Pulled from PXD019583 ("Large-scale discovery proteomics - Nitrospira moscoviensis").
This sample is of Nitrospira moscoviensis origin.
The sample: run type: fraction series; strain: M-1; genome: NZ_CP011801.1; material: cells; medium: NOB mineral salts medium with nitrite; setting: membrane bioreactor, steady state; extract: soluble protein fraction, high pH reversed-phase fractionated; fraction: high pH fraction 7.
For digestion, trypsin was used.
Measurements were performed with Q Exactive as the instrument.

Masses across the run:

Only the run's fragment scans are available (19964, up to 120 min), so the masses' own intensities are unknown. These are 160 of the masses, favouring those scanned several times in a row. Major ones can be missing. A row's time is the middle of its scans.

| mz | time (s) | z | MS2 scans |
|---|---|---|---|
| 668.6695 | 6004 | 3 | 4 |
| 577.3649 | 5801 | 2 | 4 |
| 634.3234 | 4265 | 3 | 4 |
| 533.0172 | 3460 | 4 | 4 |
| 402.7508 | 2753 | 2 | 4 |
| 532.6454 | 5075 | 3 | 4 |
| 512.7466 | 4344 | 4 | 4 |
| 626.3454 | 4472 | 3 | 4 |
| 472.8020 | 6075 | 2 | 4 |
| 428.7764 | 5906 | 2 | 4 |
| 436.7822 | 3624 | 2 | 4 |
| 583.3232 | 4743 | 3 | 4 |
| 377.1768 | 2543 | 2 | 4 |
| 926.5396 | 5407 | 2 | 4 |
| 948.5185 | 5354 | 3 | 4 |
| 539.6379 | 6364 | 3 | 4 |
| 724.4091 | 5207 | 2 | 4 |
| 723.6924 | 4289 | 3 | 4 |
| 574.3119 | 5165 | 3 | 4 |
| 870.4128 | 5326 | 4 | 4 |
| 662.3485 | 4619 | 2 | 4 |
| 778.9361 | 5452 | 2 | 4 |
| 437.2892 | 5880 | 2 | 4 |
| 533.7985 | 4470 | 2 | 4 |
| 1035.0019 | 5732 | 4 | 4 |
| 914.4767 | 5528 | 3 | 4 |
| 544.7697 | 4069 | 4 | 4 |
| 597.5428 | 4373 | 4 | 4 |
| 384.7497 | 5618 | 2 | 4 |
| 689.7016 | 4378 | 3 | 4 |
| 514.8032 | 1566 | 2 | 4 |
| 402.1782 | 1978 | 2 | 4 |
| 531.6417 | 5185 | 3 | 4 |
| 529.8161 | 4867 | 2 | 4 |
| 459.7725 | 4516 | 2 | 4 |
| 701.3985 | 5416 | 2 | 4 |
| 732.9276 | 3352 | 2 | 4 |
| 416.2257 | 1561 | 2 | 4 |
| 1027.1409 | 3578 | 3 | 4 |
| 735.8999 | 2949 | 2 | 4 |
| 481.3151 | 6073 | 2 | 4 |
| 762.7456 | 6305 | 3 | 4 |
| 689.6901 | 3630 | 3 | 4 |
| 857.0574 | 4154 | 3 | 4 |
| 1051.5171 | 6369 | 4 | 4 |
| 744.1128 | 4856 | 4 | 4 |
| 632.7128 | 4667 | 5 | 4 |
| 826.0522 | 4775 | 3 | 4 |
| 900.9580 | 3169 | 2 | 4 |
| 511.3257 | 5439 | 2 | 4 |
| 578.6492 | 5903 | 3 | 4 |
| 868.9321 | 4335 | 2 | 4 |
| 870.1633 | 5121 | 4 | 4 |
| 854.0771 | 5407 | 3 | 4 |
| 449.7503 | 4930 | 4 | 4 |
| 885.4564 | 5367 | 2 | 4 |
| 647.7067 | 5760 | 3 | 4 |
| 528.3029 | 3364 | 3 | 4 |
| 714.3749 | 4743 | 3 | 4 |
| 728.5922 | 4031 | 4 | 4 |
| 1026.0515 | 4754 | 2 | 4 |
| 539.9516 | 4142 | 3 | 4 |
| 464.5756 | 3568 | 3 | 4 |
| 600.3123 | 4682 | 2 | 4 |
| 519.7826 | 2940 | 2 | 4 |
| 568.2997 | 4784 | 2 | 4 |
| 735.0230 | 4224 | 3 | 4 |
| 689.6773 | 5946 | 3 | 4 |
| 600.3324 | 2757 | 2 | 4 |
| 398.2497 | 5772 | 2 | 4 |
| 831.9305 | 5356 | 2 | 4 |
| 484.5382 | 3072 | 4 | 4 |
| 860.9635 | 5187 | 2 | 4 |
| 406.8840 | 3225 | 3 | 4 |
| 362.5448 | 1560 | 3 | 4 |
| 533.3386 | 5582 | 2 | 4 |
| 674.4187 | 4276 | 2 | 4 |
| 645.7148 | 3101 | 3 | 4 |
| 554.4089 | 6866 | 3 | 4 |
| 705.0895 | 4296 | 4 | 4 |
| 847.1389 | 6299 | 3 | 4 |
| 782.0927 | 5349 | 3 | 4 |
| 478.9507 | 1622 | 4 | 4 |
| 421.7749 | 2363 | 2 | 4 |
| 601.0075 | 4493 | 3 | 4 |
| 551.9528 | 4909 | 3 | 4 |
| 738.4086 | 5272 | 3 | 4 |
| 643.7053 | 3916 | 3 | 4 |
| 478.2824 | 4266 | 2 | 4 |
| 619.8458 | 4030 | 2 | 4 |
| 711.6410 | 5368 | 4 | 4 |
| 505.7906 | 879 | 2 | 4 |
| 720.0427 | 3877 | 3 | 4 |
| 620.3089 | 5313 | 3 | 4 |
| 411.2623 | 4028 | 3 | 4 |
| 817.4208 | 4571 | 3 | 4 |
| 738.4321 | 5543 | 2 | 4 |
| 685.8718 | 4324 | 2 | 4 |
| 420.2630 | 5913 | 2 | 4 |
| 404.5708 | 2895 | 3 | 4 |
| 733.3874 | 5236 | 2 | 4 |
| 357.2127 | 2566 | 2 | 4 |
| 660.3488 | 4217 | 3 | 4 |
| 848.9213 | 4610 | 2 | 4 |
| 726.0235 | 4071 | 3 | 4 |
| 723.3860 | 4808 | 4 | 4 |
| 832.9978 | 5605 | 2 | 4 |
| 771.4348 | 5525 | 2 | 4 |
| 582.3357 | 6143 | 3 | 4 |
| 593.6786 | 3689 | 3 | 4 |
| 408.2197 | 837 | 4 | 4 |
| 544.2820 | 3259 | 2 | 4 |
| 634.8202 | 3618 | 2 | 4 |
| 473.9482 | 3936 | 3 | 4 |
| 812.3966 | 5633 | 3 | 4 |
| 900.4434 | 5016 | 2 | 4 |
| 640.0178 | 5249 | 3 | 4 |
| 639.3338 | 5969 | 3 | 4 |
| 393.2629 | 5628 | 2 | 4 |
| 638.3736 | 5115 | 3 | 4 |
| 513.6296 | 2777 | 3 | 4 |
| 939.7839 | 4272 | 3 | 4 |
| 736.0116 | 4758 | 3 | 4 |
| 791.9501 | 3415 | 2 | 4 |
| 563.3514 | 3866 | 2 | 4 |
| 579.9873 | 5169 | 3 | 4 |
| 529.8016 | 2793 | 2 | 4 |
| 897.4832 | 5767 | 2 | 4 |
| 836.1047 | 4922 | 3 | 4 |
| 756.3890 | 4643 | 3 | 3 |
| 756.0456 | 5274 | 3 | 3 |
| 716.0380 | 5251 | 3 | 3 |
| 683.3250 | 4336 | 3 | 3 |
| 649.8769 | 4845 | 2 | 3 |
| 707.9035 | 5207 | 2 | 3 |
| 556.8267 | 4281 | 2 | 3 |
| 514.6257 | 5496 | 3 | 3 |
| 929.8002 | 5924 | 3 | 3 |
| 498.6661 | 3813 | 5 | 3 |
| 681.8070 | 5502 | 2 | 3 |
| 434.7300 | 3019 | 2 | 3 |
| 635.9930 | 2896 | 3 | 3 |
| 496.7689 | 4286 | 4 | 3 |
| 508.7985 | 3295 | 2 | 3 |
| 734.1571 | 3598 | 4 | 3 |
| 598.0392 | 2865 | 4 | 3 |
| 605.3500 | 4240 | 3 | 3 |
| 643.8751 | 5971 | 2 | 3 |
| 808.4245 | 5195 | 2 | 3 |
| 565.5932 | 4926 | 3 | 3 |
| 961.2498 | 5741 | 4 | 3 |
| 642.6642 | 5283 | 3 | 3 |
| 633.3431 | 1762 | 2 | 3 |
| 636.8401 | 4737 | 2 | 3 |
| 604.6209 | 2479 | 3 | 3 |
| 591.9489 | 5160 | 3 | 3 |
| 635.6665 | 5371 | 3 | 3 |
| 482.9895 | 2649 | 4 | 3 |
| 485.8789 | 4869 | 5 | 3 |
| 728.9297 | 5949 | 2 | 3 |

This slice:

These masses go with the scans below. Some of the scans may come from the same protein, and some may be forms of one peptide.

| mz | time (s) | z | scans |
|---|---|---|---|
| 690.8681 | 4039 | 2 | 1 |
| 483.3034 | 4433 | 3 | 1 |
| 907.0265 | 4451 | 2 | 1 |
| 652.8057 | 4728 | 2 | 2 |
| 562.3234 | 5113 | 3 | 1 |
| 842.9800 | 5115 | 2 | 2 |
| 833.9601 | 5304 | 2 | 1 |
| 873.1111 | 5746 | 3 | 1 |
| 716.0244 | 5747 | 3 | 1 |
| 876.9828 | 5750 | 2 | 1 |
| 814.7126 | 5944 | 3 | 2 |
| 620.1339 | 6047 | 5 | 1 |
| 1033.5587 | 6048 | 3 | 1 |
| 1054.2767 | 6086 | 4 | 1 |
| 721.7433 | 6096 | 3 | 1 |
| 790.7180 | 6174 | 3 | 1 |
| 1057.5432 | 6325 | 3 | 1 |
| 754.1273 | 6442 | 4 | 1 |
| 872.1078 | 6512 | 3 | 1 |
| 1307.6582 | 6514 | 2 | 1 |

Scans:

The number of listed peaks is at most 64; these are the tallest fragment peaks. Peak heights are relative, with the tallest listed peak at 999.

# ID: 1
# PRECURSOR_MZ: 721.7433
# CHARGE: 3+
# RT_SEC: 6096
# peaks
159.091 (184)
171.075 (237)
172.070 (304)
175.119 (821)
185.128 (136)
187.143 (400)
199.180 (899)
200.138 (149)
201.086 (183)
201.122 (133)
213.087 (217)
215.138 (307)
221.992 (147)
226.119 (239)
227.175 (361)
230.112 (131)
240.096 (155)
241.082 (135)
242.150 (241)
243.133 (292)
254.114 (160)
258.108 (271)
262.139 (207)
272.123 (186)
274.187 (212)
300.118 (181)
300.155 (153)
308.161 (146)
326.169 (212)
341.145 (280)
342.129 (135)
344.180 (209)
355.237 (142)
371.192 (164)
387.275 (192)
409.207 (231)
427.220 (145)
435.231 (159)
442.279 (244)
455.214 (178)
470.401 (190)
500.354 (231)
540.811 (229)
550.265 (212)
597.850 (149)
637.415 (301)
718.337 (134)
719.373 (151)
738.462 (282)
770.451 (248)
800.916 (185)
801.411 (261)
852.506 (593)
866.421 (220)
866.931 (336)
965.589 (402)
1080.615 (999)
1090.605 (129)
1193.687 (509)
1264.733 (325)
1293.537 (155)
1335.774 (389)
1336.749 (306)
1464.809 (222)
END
Peptide call: LLQETIEAAIDINTHLLVR with an M+1 precursor
Estimated confidence: almost certain
Protein: DUF86 domain-containing protein (NITMOv2_2742, A0A0K2GEW4)
Fragment assignments:
mz,ion
175.119,y1
185.128,int. AI
187.143,int. TI-CO
199.180,a2
201.086,int. EA
215.138,int. TI
227.175,b2
230.112,int. QE-CO
240.096,int. QE-H2O
242.150,int. LQ
243.133,int. IE
254.114,int. EAA-H2O
258.108,int. QE
272.123,int. EAA
274.187,y2
300.155,int. AID
326.169,int. ETI-H2O
344.180,int. ETI
355.237,b3
371.192,int. LQE
387.275,y3
500.354,y4
540.811,y9²⁺
637.415,y5
738.462,y6
852.506,y7
965.589,y8
1080.615,y9
1193.687,y10
1264.733,y11
1335.774,y12
1464.809,y13

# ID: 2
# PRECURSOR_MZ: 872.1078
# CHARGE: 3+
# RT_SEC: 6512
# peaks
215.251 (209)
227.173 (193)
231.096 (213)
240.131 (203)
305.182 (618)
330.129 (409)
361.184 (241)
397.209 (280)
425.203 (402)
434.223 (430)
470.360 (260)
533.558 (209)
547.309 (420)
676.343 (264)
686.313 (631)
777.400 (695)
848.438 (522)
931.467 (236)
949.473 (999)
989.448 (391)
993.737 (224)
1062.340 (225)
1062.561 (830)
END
Peptide call: EEALNFVADYLSSLITATEIESAK
Estimated confidence: highly likely
Protein: Uncharacterized protein (NITMOv2_0252, A0A0K2G6U1)
Fragment assignments:
mz,ion
227.173,int. LI
231.096,a2
305.182,y3
330.129,b3
361.184,int. NFV
425.203,b4-H2O
434.223,y4
547.309,y5
676.343,y6
686.313,b6-H2O
777.400,y7
848.438,y8
931.467,y9-H2O
949.473,y9
989.448,b9
1062.561,y10

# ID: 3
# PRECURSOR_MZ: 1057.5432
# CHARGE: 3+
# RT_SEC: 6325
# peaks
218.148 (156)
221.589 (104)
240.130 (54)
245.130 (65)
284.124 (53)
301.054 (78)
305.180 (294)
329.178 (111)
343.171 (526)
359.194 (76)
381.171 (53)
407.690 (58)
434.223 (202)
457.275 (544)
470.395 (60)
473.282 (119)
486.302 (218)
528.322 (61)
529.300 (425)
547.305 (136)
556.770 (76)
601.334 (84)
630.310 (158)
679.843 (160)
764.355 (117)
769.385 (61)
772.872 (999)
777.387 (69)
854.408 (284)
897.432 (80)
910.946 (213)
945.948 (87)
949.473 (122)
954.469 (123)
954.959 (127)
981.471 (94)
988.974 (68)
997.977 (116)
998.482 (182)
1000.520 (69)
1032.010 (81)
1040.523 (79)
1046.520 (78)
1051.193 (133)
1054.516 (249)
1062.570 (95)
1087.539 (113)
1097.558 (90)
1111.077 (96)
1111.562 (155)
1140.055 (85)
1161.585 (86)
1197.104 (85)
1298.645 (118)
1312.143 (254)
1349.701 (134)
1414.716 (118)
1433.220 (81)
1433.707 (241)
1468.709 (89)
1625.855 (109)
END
Peptide call: RADGREEALNFVADYLSSLITATEIESAK with an M+1 precursor
Estimated confidence: highly likely
Protein: Uncharacterized protein (NITMOv2_0252, A0A0K2G6U1)
Fragment assignments:
mz,ion
218.148,y2
305.180,y3
343.171,b3
407.690,b7²⁺
434.223,y4
529.300,y5-H2O
547.305,y5
556.770,b10²⁺
630.310,b11²⁺
679.843,b12²⁺
764.355,b14-NH3²⁺
772.872,b14²⁺
777.387,y7
854.408,b15²⁺
910.946,b16²⁺
945.948,b17-NH3²⁺
949.473,y9
954.469,b17²⁺
981.471,b9-NH3
988.974,b18-H2O²⁺
997.977,b18²⁺
998.482,b9
1051.193,prec-H2O³⁺
1054.516,b19²⁺
1062.570,y10
1111.077,b20²⁺
1161.585,b21²⁺
1197.104,b22²⁺
1298.645,y24-H2O²⁺
1312.143,b24²⁺
1349.701,y13
1433.220,b26²⁺
1625.855,y15

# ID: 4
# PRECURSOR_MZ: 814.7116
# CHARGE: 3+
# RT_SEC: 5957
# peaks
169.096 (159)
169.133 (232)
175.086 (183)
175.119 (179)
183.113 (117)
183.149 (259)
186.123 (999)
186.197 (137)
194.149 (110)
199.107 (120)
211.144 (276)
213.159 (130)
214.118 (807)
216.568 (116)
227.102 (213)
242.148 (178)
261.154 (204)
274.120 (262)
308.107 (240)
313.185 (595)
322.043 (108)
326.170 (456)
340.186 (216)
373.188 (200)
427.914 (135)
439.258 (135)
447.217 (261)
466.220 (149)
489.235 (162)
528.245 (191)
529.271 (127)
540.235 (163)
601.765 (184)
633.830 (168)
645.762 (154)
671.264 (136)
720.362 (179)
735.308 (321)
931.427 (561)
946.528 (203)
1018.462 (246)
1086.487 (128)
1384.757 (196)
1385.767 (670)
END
Peptide call: unassigned

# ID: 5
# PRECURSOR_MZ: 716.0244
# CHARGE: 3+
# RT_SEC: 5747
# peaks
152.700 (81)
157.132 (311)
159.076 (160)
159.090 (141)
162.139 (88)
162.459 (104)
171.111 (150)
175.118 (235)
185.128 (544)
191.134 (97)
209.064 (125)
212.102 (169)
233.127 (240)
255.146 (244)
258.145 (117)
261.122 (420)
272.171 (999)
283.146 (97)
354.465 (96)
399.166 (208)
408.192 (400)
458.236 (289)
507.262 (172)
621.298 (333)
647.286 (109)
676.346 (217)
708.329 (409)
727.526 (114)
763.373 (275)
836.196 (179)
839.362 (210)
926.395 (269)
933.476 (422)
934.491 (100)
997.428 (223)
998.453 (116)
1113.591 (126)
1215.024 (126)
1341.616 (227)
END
Peptide call: LAIPYFVTGSVASMSYGEPR with an M+1 precursor
Estimated confidence: almost certain
Protein: Nucleotidyltransferase (NITMOv2_2600, A0A0K2GDI5)
Fragment assignments:
mz,ion
157.132,a2
159.076,int. TG
171.111,int. VA
175.118,y1
185.128,b2
233.127,int. PY-CO
255.146,y2-NH3
258.145,int. VTG
261.122,int. PY
272.171,y2
408.192,int. PYF
458.236,y4
507.262,int. PYFV
621.298,y5
708.329,y6
839.362,y7
926.395,y8
997.428,y9
1341.616,y13

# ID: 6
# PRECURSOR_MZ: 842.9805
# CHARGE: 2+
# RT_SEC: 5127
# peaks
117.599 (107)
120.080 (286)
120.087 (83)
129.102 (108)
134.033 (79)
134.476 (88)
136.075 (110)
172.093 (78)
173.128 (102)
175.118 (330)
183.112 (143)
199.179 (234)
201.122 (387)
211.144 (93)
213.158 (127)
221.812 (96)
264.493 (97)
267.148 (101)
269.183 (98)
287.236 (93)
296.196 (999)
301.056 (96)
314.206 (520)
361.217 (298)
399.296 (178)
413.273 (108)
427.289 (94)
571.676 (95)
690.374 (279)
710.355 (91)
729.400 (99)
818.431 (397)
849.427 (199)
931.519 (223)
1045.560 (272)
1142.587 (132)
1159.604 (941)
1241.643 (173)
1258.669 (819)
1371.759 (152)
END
Peptide call: LSLIVNNLQSLESVR
Estimated confidence: almost certain
Protein: DUF86 domain-containing protein (NITMOv2_2742, A0A0K2GEW4)
Fragment assignments:
mz,ion
173.128,a2
175.118,y1
183.112,b2-H2O
201.122,b2
213.158,int. IV
296.196,b3-H2O
314.206,b3
361.217,y3
399.296,a4
413.273,int. SLIV
427.289,b4
690.374,y6
818.431,y7
931.519,y8
1045.560,y9
1159.604,y10
1241.643,y11-NH3
1258.669,y11
1371.759,y12

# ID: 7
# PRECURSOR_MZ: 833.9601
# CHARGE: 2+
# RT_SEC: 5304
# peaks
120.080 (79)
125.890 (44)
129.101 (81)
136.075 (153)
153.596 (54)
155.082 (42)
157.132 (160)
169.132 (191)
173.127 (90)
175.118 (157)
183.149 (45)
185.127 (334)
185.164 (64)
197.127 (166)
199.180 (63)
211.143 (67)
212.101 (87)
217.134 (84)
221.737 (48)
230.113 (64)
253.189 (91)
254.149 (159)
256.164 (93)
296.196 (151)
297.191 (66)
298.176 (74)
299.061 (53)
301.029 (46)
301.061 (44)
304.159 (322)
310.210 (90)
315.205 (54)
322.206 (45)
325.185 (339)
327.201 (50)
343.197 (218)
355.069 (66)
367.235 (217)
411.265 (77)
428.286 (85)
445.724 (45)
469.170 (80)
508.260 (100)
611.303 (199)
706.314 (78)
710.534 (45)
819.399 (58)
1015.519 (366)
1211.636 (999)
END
Peptide call: LAASLPVPVITWDER
Estimated confidence: almost certain
Protein: Putative pre-16S rRNA nuclease (yqgF, A0A0K2GDI2)
Fragment assignments:
mz,ion
157.132,a2
169.132,int. PV-CO
175.118,y1
183.149,int. LP-CO
185.127,b2
197.127,int. PV
211.143,int. LP
212.101,int. AAS-H2O
230.113,int. AAS
256.164,b3
296.196,int. VPV
298.176,int. SLP
304.159,y2
310.210,int. LPV
325.185,b4-H2O
343.197,b4
508.260,y8²⁺
706.314,y5
819.399,y6
1015.519,y8
1211.636,y10

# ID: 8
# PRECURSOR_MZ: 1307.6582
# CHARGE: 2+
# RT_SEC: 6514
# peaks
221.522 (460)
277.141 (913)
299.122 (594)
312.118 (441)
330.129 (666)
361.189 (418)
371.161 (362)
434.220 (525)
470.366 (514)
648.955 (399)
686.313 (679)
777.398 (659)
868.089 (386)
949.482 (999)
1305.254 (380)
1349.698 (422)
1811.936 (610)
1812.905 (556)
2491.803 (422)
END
The same neutral mass as scan 2, at another charge and at about the same time. Shared peaks include that scan's b3, y4, y7 and y9.
Peptide call: EEALNFVADYLSSLITATEIESAK
Estimated confidence: highly likely
Protein: Uncharacterized protein (NITMOv2_0252, A0A0K2G6U1)
Fragment assignments:
mz,ion
312.118,b3-H2O
330.129,b3
361.189,int. NFV
434.220,y4
686.313,b6-H2O
777.398,y7
949.482,y9
1349.698,y13
1811.936,y17

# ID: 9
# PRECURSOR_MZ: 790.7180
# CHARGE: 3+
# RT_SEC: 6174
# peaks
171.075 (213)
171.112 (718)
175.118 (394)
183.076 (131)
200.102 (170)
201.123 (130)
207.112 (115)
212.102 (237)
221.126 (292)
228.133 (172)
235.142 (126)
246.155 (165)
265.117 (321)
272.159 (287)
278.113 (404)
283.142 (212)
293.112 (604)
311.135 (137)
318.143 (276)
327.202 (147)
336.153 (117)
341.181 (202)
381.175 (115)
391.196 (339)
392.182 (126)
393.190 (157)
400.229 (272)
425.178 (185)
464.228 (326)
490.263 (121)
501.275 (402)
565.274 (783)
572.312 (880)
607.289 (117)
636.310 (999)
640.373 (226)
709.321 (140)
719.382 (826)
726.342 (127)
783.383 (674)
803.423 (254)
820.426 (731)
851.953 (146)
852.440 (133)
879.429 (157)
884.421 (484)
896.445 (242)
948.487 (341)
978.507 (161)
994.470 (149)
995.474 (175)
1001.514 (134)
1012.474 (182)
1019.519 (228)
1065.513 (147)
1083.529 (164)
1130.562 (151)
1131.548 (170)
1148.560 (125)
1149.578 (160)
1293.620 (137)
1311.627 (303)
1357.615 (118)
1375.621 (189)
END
Peptide call: AVTSFYNLVYEAQTFATAM(ox)AR
Estimated confidence: almost certain
Protein: Uncharacterized protein (NITMOv2_0252, A0A0K2G6U1)
Fragment assignments:
mz,ion
171.112,b2
175.118,y1
200.102,int. AQ
201.123,int. VT
228.133,int. NL
246.155,y2
265.117,int. YE-CO
272.159,b3
278.113,int. YN
283.142,y5²⁺
293.112,int. YE
311.135,int. FY
318.143,int. TSF-H2O
327.202,int. NLV
336.153,int. TSF
341.181,b4-H2O
391.196,int. YNL
392.182,int. VYE
393.190,y3
400.229,y4-CH4SO
425.178,int. FYN
464.228,y4
490.263,int. YNLV
501.275,y5-CH4SO
565.274,y5
572.312,y6-CH4SO
636.310,y6
719.382,y7-CH4SO
783.383,y7
820.426,y8-CH4SO
879.429,b8-NH3
884.421,y8
896.445,b8
948.487,y9-CH4SO
994.470,y9-H2O
995.474,y9-H2O M+1
1012.474,y9
1019.519,y10-CH4SO
1065.513,y10-H2O
1083.529,y10
1148.560,y11-CH4SO
1311.627,y12-CH4SO
1357.615,y12-H2O
1375.621,y12

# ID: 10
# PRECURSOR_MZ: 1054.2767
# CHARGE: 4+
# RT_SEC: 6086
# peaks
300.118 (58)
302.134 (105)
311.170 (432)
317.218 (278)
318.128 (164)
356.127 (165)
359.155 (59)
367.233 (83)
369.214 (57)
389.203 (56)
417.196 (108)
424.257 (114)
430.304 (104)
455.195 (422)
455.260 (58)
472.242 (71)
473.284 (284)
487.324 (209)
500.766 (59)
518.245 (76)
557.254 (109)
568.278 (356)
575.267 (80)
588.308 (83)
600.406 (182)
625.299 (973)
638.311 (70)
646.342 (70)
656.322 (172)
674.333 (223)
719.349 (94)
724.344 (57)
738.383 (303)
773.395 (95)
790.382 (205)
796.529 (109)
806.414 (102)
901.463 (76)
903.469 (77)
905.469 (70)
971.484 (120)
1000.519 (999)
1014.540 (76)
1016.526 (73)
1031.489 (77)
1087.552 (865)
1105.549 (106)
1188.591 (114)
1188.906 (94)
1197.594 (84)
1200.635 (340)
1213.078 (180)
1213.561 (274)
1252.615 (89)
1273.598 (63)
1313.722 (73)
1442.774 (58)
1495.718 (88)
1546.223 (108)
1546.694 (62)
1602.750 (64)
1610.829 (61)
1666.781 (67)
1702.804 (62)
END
Peptide call: NIPNVLSAAEITGADAIHPGYGFLSEN(deam)AHFAEVC(cam)ESIGIK with an M+1 precursor
Estimated confidence: about even
Other contenders: NIPNVLSAAEITGADAIHPGYGFLSENAHFAEVC(cam)ESIGIK with an M+2 precursor (about even)
Protein: Biotin carboxylase (accC, A0A0K2GCB2)
Fragment assignments for the first candidate:
mz,ion
311.170,int. PNV
317.218,y3
359.155,int. SAAE
424.257,int. IPNV
430.304,y4
806.414,y7
905.469,y8
1016.526,y9-H2O
1087.552,y10-H2O
1105.549,y10
1213.561,y22²⁺
1252.615,y11
1273.598,y23-NH3²⁺
1495.718,y28²⁺
1546.223,y29²⁺
1602.750,y30²⁺
1702.804,y32²⁺

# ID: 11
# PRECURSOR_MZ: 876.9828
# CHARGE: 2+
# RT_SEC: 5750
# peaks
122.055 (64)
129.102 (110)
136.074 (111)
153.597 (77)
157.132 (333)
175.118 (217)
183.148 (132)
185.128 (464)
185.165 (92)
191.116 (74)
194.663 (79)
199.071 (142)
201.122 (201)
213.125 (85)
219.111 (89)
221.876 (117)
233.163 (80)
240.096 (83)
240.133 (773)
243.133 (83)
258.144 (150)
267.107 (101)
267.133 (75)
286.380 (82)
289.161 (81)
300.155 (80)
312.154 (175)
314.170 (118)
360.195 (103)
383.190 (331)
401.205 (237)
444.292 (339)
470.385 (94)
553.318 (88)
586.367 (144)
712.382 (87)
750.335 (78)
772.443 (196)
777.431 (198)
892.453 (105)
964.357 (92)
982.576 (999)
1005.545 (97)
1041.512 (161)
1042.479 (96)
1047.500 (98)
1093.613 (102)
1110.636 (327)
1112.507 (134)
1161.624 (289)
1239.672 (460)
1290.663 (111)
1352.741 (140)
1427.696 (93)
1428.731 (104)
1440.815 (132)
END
Peptide call: ALESIEQPIWLIAGGR
Estimated confidence: almost certain
Protein: UDP-N-acetylmuramoylalanine--D-glutamate ligase (murD, A0A0K2G7V7)
Fragment assignments:
mz,ion
157.132,a2
175.118,y1
185.128,b2
201.122,int. SI
243.133,int. LE
289.161,y3
314.170,b3
360.195,y4
383.190,b4-H2O
401.205,b4
586.367,y6
772.443,y7
982.576,y9
1093.613,y10-NH3
1110.636,y10
1239.672,y11

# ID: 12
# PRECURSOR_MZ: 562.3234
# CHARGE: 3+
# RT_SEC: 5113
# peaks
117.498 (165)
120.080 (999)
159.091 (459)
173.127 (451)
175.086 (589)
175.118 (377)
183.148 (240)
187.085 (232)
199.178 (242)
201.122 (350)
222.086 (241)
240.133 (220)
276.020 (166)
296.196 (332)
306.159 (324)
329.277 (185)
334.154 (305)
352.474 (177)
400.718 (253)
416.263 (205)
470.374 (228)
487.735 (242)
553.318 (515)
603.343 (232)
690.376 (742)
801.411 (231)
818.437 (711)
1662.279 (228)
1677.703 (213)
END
The same neutral mass as scan 6, at another charge and at about the same time. Shared peaks include scan 6's b2, y1, y6 and y7.
Peptide call: LSLIVNNLQSLESVR
Estimated confidence: highly likely
Protein: DUF86 domain-containing protein (NITMOv2_2742, A0A0K2GEW4)
Fragment assignments:
mz,ion
173.127,a2
175.118,y1
201.122,b2
296.196,b3-H2O
400.718,y7-H2O²⁺
603.343,y5
690.376,y6
801.411,y7-NH3
818.437,y7

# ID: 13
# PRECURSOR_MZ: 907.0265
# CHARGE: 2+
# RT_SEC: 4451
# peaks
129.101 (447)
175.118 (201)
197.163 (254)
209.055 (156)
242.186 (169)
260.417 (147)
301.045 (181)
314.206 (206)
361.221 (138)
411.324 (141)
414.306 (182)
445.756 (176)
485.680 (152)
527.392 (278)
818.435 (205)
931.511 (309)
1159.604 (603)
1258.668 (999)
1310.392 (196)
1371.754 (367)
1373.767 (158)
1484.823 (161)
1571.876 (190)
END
Relative to scan 6, this peptide measures about 128.09 Da heavier. Shared peaks include scan 6's y1, y3, y7, y8, y10, y11 and y12.
Peptide call: KLSLIVNNLQSLESVR
Estimated confidence: almost certain
Protein: DUF86 domain-containing protein (NITMOv2_2742, A0A0K2GEW4)
Fragment assignments:
mz,ion
175.118,y1
242.186,b2
314.206,int. LSL
361.221,y3
818.435,y7
931.511,y8
1159.604,y10
1258.668,y11
1371.754,y12
1484.823,y13
1571.876,y14

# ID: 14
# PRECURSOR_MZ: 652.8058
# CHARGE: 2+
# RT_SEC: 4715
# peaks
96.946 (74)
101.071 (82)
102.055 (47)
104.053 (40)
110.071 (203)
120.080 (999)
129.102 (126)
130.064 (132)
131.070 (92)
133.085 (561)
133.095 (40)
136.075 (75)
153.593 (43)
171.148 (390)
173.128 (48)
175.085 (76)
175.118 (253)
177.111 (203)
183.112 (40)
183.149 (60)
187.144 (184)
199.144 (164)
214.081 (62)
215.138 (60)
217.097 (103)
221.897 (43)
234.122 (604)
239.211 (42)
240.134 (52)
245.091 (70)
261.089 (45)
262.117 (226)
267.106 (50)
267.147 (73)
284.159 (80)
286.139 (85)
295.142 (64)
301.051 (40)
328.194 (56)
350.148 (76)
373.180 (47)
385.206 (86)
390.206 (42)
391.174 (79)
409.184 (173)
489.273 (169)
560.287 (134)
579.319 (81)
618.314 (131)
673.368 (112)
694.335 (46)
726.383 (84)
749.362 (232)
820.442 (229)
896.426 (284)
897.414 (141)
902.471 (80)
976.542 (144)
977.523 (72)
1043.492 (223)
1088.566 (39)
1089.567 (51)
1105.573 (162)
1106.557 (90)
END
Peptide call: NFFFMEVNTR
Estimated confidence: almost certain
Protein: Biotin carboxylase (accC, A0A0K2GCB2)
Fragment assignments:
mz,ion
102.055,immonium E
104.053,immonium M
120.080,immonium F
175.118,y1
234.122,a2
245.091,b2-NH3
261.089,int. ME
262.117,b2
267.147,int. FF-CO
295.142,int. FF
373.180,y3-NH3
390.206,y3
391.174,b3-H2O
409.184,b3
489.273,y4
618.314,y5
749.362,y6
896.426,y7
1043.492,y8
Further peaks fit a co-eluting peptide: VVEGVFLAGWAR, charge 2, m/z 652.36; its peaks: b2 199.144, b4 385.206, y5 560.287, y7 820.442, y10 1105.573

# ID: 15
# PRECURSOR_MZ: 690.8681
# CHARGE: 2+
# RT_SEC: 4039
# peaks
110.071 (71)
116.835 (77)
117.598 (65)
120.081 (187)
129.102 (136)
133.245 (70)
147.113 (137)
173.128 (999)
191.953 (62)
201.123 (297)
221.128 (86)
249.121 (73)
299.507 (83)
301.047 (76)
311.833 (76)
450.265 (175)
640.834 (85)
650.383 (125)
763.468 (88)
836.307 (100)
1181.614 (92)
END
Peptide call: SISSENISLFGVK
Estimated confidence: highly likely
Protein: Uncharacterized protein (NITMOv2_0369, A0A0K2G791)
Fragment assignments:
mz,ion
120.081,immonium F
129.102,y1-H2O
147.113,y1
173.128,a2
201.123,b2
450.265,y4
650.383,y6
763.468,y7

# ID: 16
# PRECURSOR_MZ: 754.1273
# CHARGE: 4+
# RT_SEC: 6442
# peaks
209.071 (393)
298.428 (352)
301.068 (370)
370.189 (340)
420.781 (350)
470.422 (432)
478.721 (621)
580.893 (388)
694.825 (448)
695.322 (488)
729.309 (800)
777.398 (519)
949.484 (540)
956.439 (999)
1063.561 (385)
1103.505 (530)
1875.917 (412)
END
Relative to scan 8, the neutral mass is about 399.18 Da heavier. The peaks in common include that scan's y7 and y9. Moved by the same mass: scan 8's b3 to 729.309 (b7 here).
Peptide call: ADGREEALNFVADYLSSLITATEIESAK
Estimated confidence: about even
Protein: Uncharacterized protein (NITMOv2_0252, A0A0K2G6U1), if the peptide is right
Fragment assignments:
mz,ion
478.721,b9²⁺
694.825,b13²⁺
695.322,b13²⁺ M+1
729.309,b7
777.398,y7
949.484,y9
956.439,b9
1103.505,b10

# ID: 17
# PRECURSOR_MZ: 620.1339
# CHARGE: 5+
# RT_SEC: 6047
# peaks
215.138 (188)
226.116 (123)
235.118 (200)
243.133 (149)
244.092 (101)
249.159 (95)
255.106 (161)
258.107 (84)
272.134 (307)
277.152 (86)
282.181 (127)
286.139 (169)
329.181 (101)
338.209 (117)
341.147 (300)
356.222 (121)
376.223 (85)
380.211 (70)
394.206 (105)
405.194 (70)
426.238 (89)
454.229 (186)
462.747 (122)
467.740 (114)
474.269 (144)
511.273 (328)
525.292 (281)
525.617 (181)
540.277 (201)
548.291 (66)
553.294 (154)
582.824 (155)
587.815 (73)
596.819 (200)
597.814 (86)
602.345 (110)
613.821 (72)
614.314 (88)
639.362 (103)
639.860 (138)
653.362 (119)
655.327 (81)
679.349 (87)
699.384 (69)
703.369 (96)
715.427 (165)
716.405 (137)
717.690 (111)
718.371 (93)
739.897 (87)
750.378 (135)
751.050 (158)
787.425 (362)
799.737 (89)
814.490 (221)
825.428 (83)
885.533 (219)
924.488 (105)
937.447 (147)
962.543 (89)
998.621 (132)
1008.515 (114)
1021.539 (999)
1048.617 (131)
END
Peptide call: DRPPDKLDAAILFAPAGDLVPHALEALDR
Estimated confidence: highly likely
Protein: alcohol dehydrogenase (adh, A0A0K2GJZ1)
Fragment assignments:
mz,ion
215.138,int. LE-CO
226.116,int. PAG
235.118,int. PH
243.133,int. LE
244.092,int. AGD
255.106,b2-NH3
258.107,int. DAA
272.134,b2
286.139,int. GDL
341.147,int. PAGD
454.229,y8-NH3²⁺
462.747,y8²⁺
474.269,y4
511.273,y9²⁺
540.277,b10²⁺
553.294,int. PAGDLV
587.815,b11-H2O²⁺
596.819,b11²⁺
653.362,b12²⁺
703.369,y13²⁺
716.405,y6
718.371,b13-NH3²⁺
787.425,y7
924.488,y8
1008.515,b9
1021.539,y9

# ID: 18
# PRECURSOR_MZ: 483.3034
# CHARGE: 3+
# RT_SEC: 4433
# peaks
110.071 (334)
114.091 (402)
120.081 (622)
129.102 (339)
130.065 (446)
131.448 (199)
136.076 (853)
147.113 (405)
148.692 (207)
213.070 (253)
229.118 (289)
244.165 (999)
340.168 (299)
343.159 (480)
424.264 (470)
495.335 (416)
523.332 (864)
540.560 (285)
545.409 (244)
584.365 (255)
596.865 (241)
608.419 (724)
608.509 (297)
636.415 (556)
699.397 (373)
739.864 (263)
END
Peptide call: RPGLVLLDINLPK
Estimated confidence: almost certain
Protein: Response regulator rcp1 (rcp, A0A0K2GFC4)
Fragment assignments:
mz,ion
129.102,y1-H2O
147.113,y1
244.165,y2
343.159,int. DIN
424.264,b4
495.335,a5
523.332,b5
608.419,a6
636.415,b6
699.397,y6

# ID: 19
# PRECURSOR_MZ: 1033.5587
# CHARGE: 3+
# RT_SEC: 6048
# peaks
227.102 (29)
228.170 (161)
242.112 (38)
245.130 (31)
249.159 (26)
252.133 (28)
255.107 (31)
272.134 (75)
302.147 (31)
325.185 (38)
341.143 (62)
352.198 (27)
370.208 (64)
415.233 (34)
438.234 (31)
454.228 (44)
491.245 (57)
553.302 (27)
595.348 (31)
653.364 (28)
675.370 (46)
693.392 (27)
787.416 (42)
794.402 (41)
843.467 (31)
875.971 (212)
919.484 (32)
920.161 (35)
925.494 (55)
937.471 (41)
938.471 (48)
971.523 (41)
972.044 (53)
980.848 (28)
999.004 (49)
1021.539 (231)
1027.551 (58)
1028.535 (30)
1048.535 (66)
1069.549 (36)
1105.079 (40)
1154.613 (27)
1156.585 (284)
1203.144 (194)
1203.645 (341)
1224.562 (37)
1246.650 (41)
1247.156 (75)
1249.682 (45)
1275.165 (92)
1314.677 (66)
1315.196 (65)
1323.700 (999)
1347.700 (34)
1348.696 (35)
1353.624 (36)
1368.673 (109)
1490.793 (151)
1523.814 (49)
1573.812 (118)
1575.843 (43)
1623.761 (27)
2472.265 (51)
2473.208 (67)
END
Peptide call: DRPPDKLDAAILFAPAGDLVPHALEALDR with an M+2 precursor
Estimated confidence: highly likely
Protein: alcohol dehydrogenase (adh, A0A0K2GJZ1)
Fragment assignments:
mz,ion
255.107,b2-NH3
272.134,b2
454.228,y8-NH3²⁺
653.364,b12²⁺
787.416,y7
937.471,b8
938.471,b8 M+1
1021.539,y9
1249.682,y24-H2O²⁺
1347.700,b26²⁺
1348.696,y12
1523.814,b14
1573.812,y15

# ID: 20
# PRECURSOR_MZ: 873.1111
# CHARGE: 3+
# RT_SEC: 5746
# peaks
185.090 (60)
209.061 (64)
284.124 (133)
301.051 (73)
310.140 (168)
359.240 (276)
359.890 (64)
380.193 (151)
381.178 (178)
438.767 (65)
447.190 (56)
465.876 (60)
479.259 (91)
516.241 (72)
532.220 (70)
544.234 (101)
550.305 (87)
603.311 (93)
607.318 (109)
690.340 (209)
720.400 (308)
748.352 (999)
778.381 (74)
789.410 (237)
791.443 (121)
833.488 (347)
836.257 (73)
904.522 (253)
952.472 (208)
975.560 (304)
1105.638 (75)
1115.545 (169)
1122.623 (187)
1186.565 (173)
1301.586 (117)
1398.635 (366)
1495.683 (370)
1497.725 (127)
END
Peptide call: LEHVAGLLAAFPPDAYYVSEDAIR
Estimated confidence: almost certain
Protein: Nucleotidyltransferase (NITMOv2_2600, A0A0K2GDI5)
Fragment assignments:
mz,ion
284.124,int. PDA
310.140,int. PPD
359.240,y3
380.193,b3
381.178,int. PPDA
479.259,b4
550.305,b5
603.311,y5
607.318,b6
690.340,y6
720.400,b7
748.352,y13²⁺
789.410,y7
833.488,b8
904.522,b9
952.472,y8
975.560,b10
1115.545,y9
1122.623,b11
1186.565,y10
1301.586,y11
1398.635,y12
1495.683,y13

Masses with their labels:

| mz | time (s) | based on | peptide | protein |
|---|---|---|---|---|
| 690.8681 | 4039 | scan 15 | SISSENISLFGVK | Uncharacterized protein (A0A0K2G791) |
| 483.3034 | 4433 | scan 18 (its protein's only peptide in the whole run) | RPGLVLLDINLPK | rcp (rests on one peptide) |
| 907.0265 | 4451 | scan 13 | KLSLIVNNLQSLESVR | DUF86 domain-containing protein (A0A0K2GEW4) |
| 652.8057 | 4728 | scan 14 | NFFFMEVNTR | accC |
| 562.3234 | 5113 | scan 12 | LSLIVNNLQSLESVR | DUF86 domain-containing protein (A0A0K2GEW4) |
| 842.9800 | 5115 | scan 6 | LSLIVNNLQSLESVR | DUF86 domain-containing protein (A0A0K2GEW4) |
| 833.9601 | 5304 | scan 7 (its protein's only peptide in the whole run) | LAASLPVPVITWDER | yqgF (rests on one peptide) |
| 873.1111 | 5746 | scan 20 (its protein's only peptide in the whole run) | LEHVAGLLAAFPPDAYYVSEDAIR | Nucleotidyltransferase (A0A0K2GDI5) (rests on one peptide) |
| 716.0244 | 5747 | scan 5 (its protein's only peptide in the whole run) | LAIPYFVTGSVASMSYGEPR with an M+1 precursor | Nucleotidyltransferase (A0A0K2GDI5) (rests on one peptide) |
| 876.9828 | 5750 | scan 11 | ALESIEQPIWLIAGGR | murD |
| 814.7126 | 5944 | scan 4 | not assigned | - |
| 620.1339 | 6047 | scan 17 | DRPPDKLDAAILFAPAGDLVPHALEALDR | adh |
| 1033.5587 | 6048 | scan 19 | DRPPDKLDAAILFAPAGDLVPHALEALDR with an M+2 precursor | adh |
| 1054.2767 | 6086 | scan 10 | NIPNVLSAAEITGADAIHPGYGFLSEN(deam)AHFAEVC(cam)ESIGIK with an M+1 precursor (uncertain) | accC |
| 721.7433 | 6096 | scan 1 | LLQETIEAAIDINTHLLVR with an M+1 precursor | DUF86 domain-containing protein (A0A0K2GEW4) |
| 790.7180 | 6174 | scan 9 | AVTSFYNLVYEAQTFATAM(ox)AR | Uncharacterized protein (A0A0K2G6U1) |
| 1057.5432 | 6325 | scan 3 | RADGREEALNFVADYLSSLITATEIESAK with an M+1 precursor | Uncharacterized protein (A0A0K2G6U1) |
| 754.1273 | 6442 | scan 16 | ADGREEALNFVADYLSSLITATEIESAK (uncertain) | Uncharacterized protein (A0A0K2G6U1), if the peptide is right |
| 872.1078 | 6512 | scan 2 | EEALNFVADYLSSLITATEIESAK | Uncharacterized protein (A0A0K2G6U1) |
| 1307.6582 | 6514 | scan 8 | EEALNFVADYLSSLITATEIESAK | Uncharacterized protein (A0A0K2G6U1) |

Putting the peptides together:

- Scans 1, 6, 12 and 13: 3 peptides of DUF86 domain-containing protein (NITMOv2_2742, A0A0K2GEW4). These scans cover residues 12-27 and 47-65 of its 146 residues.
- Scans 2, 3, 8 and 9: 3 peptides of Uncharacterized protein (NITMOv2_0252, A0A0K2G6U1). These scans cover residues 8-28 and 91-119 of its 122 residues. Scan 16 may belong here too.
- Scans 5 and 20: 2 peptides of Nucleotidyltransferase (NITMOv2_2600, A0A0K2GDI5). These scans cover residues 17-36 and 49-72 of its 189 residues.
- Scans 10 and 14: 2 peptides of Biotin carboxylase (accC, A0A0K2GCB2). These scans cover residues 62-101 and 283-292 of its 446 residues.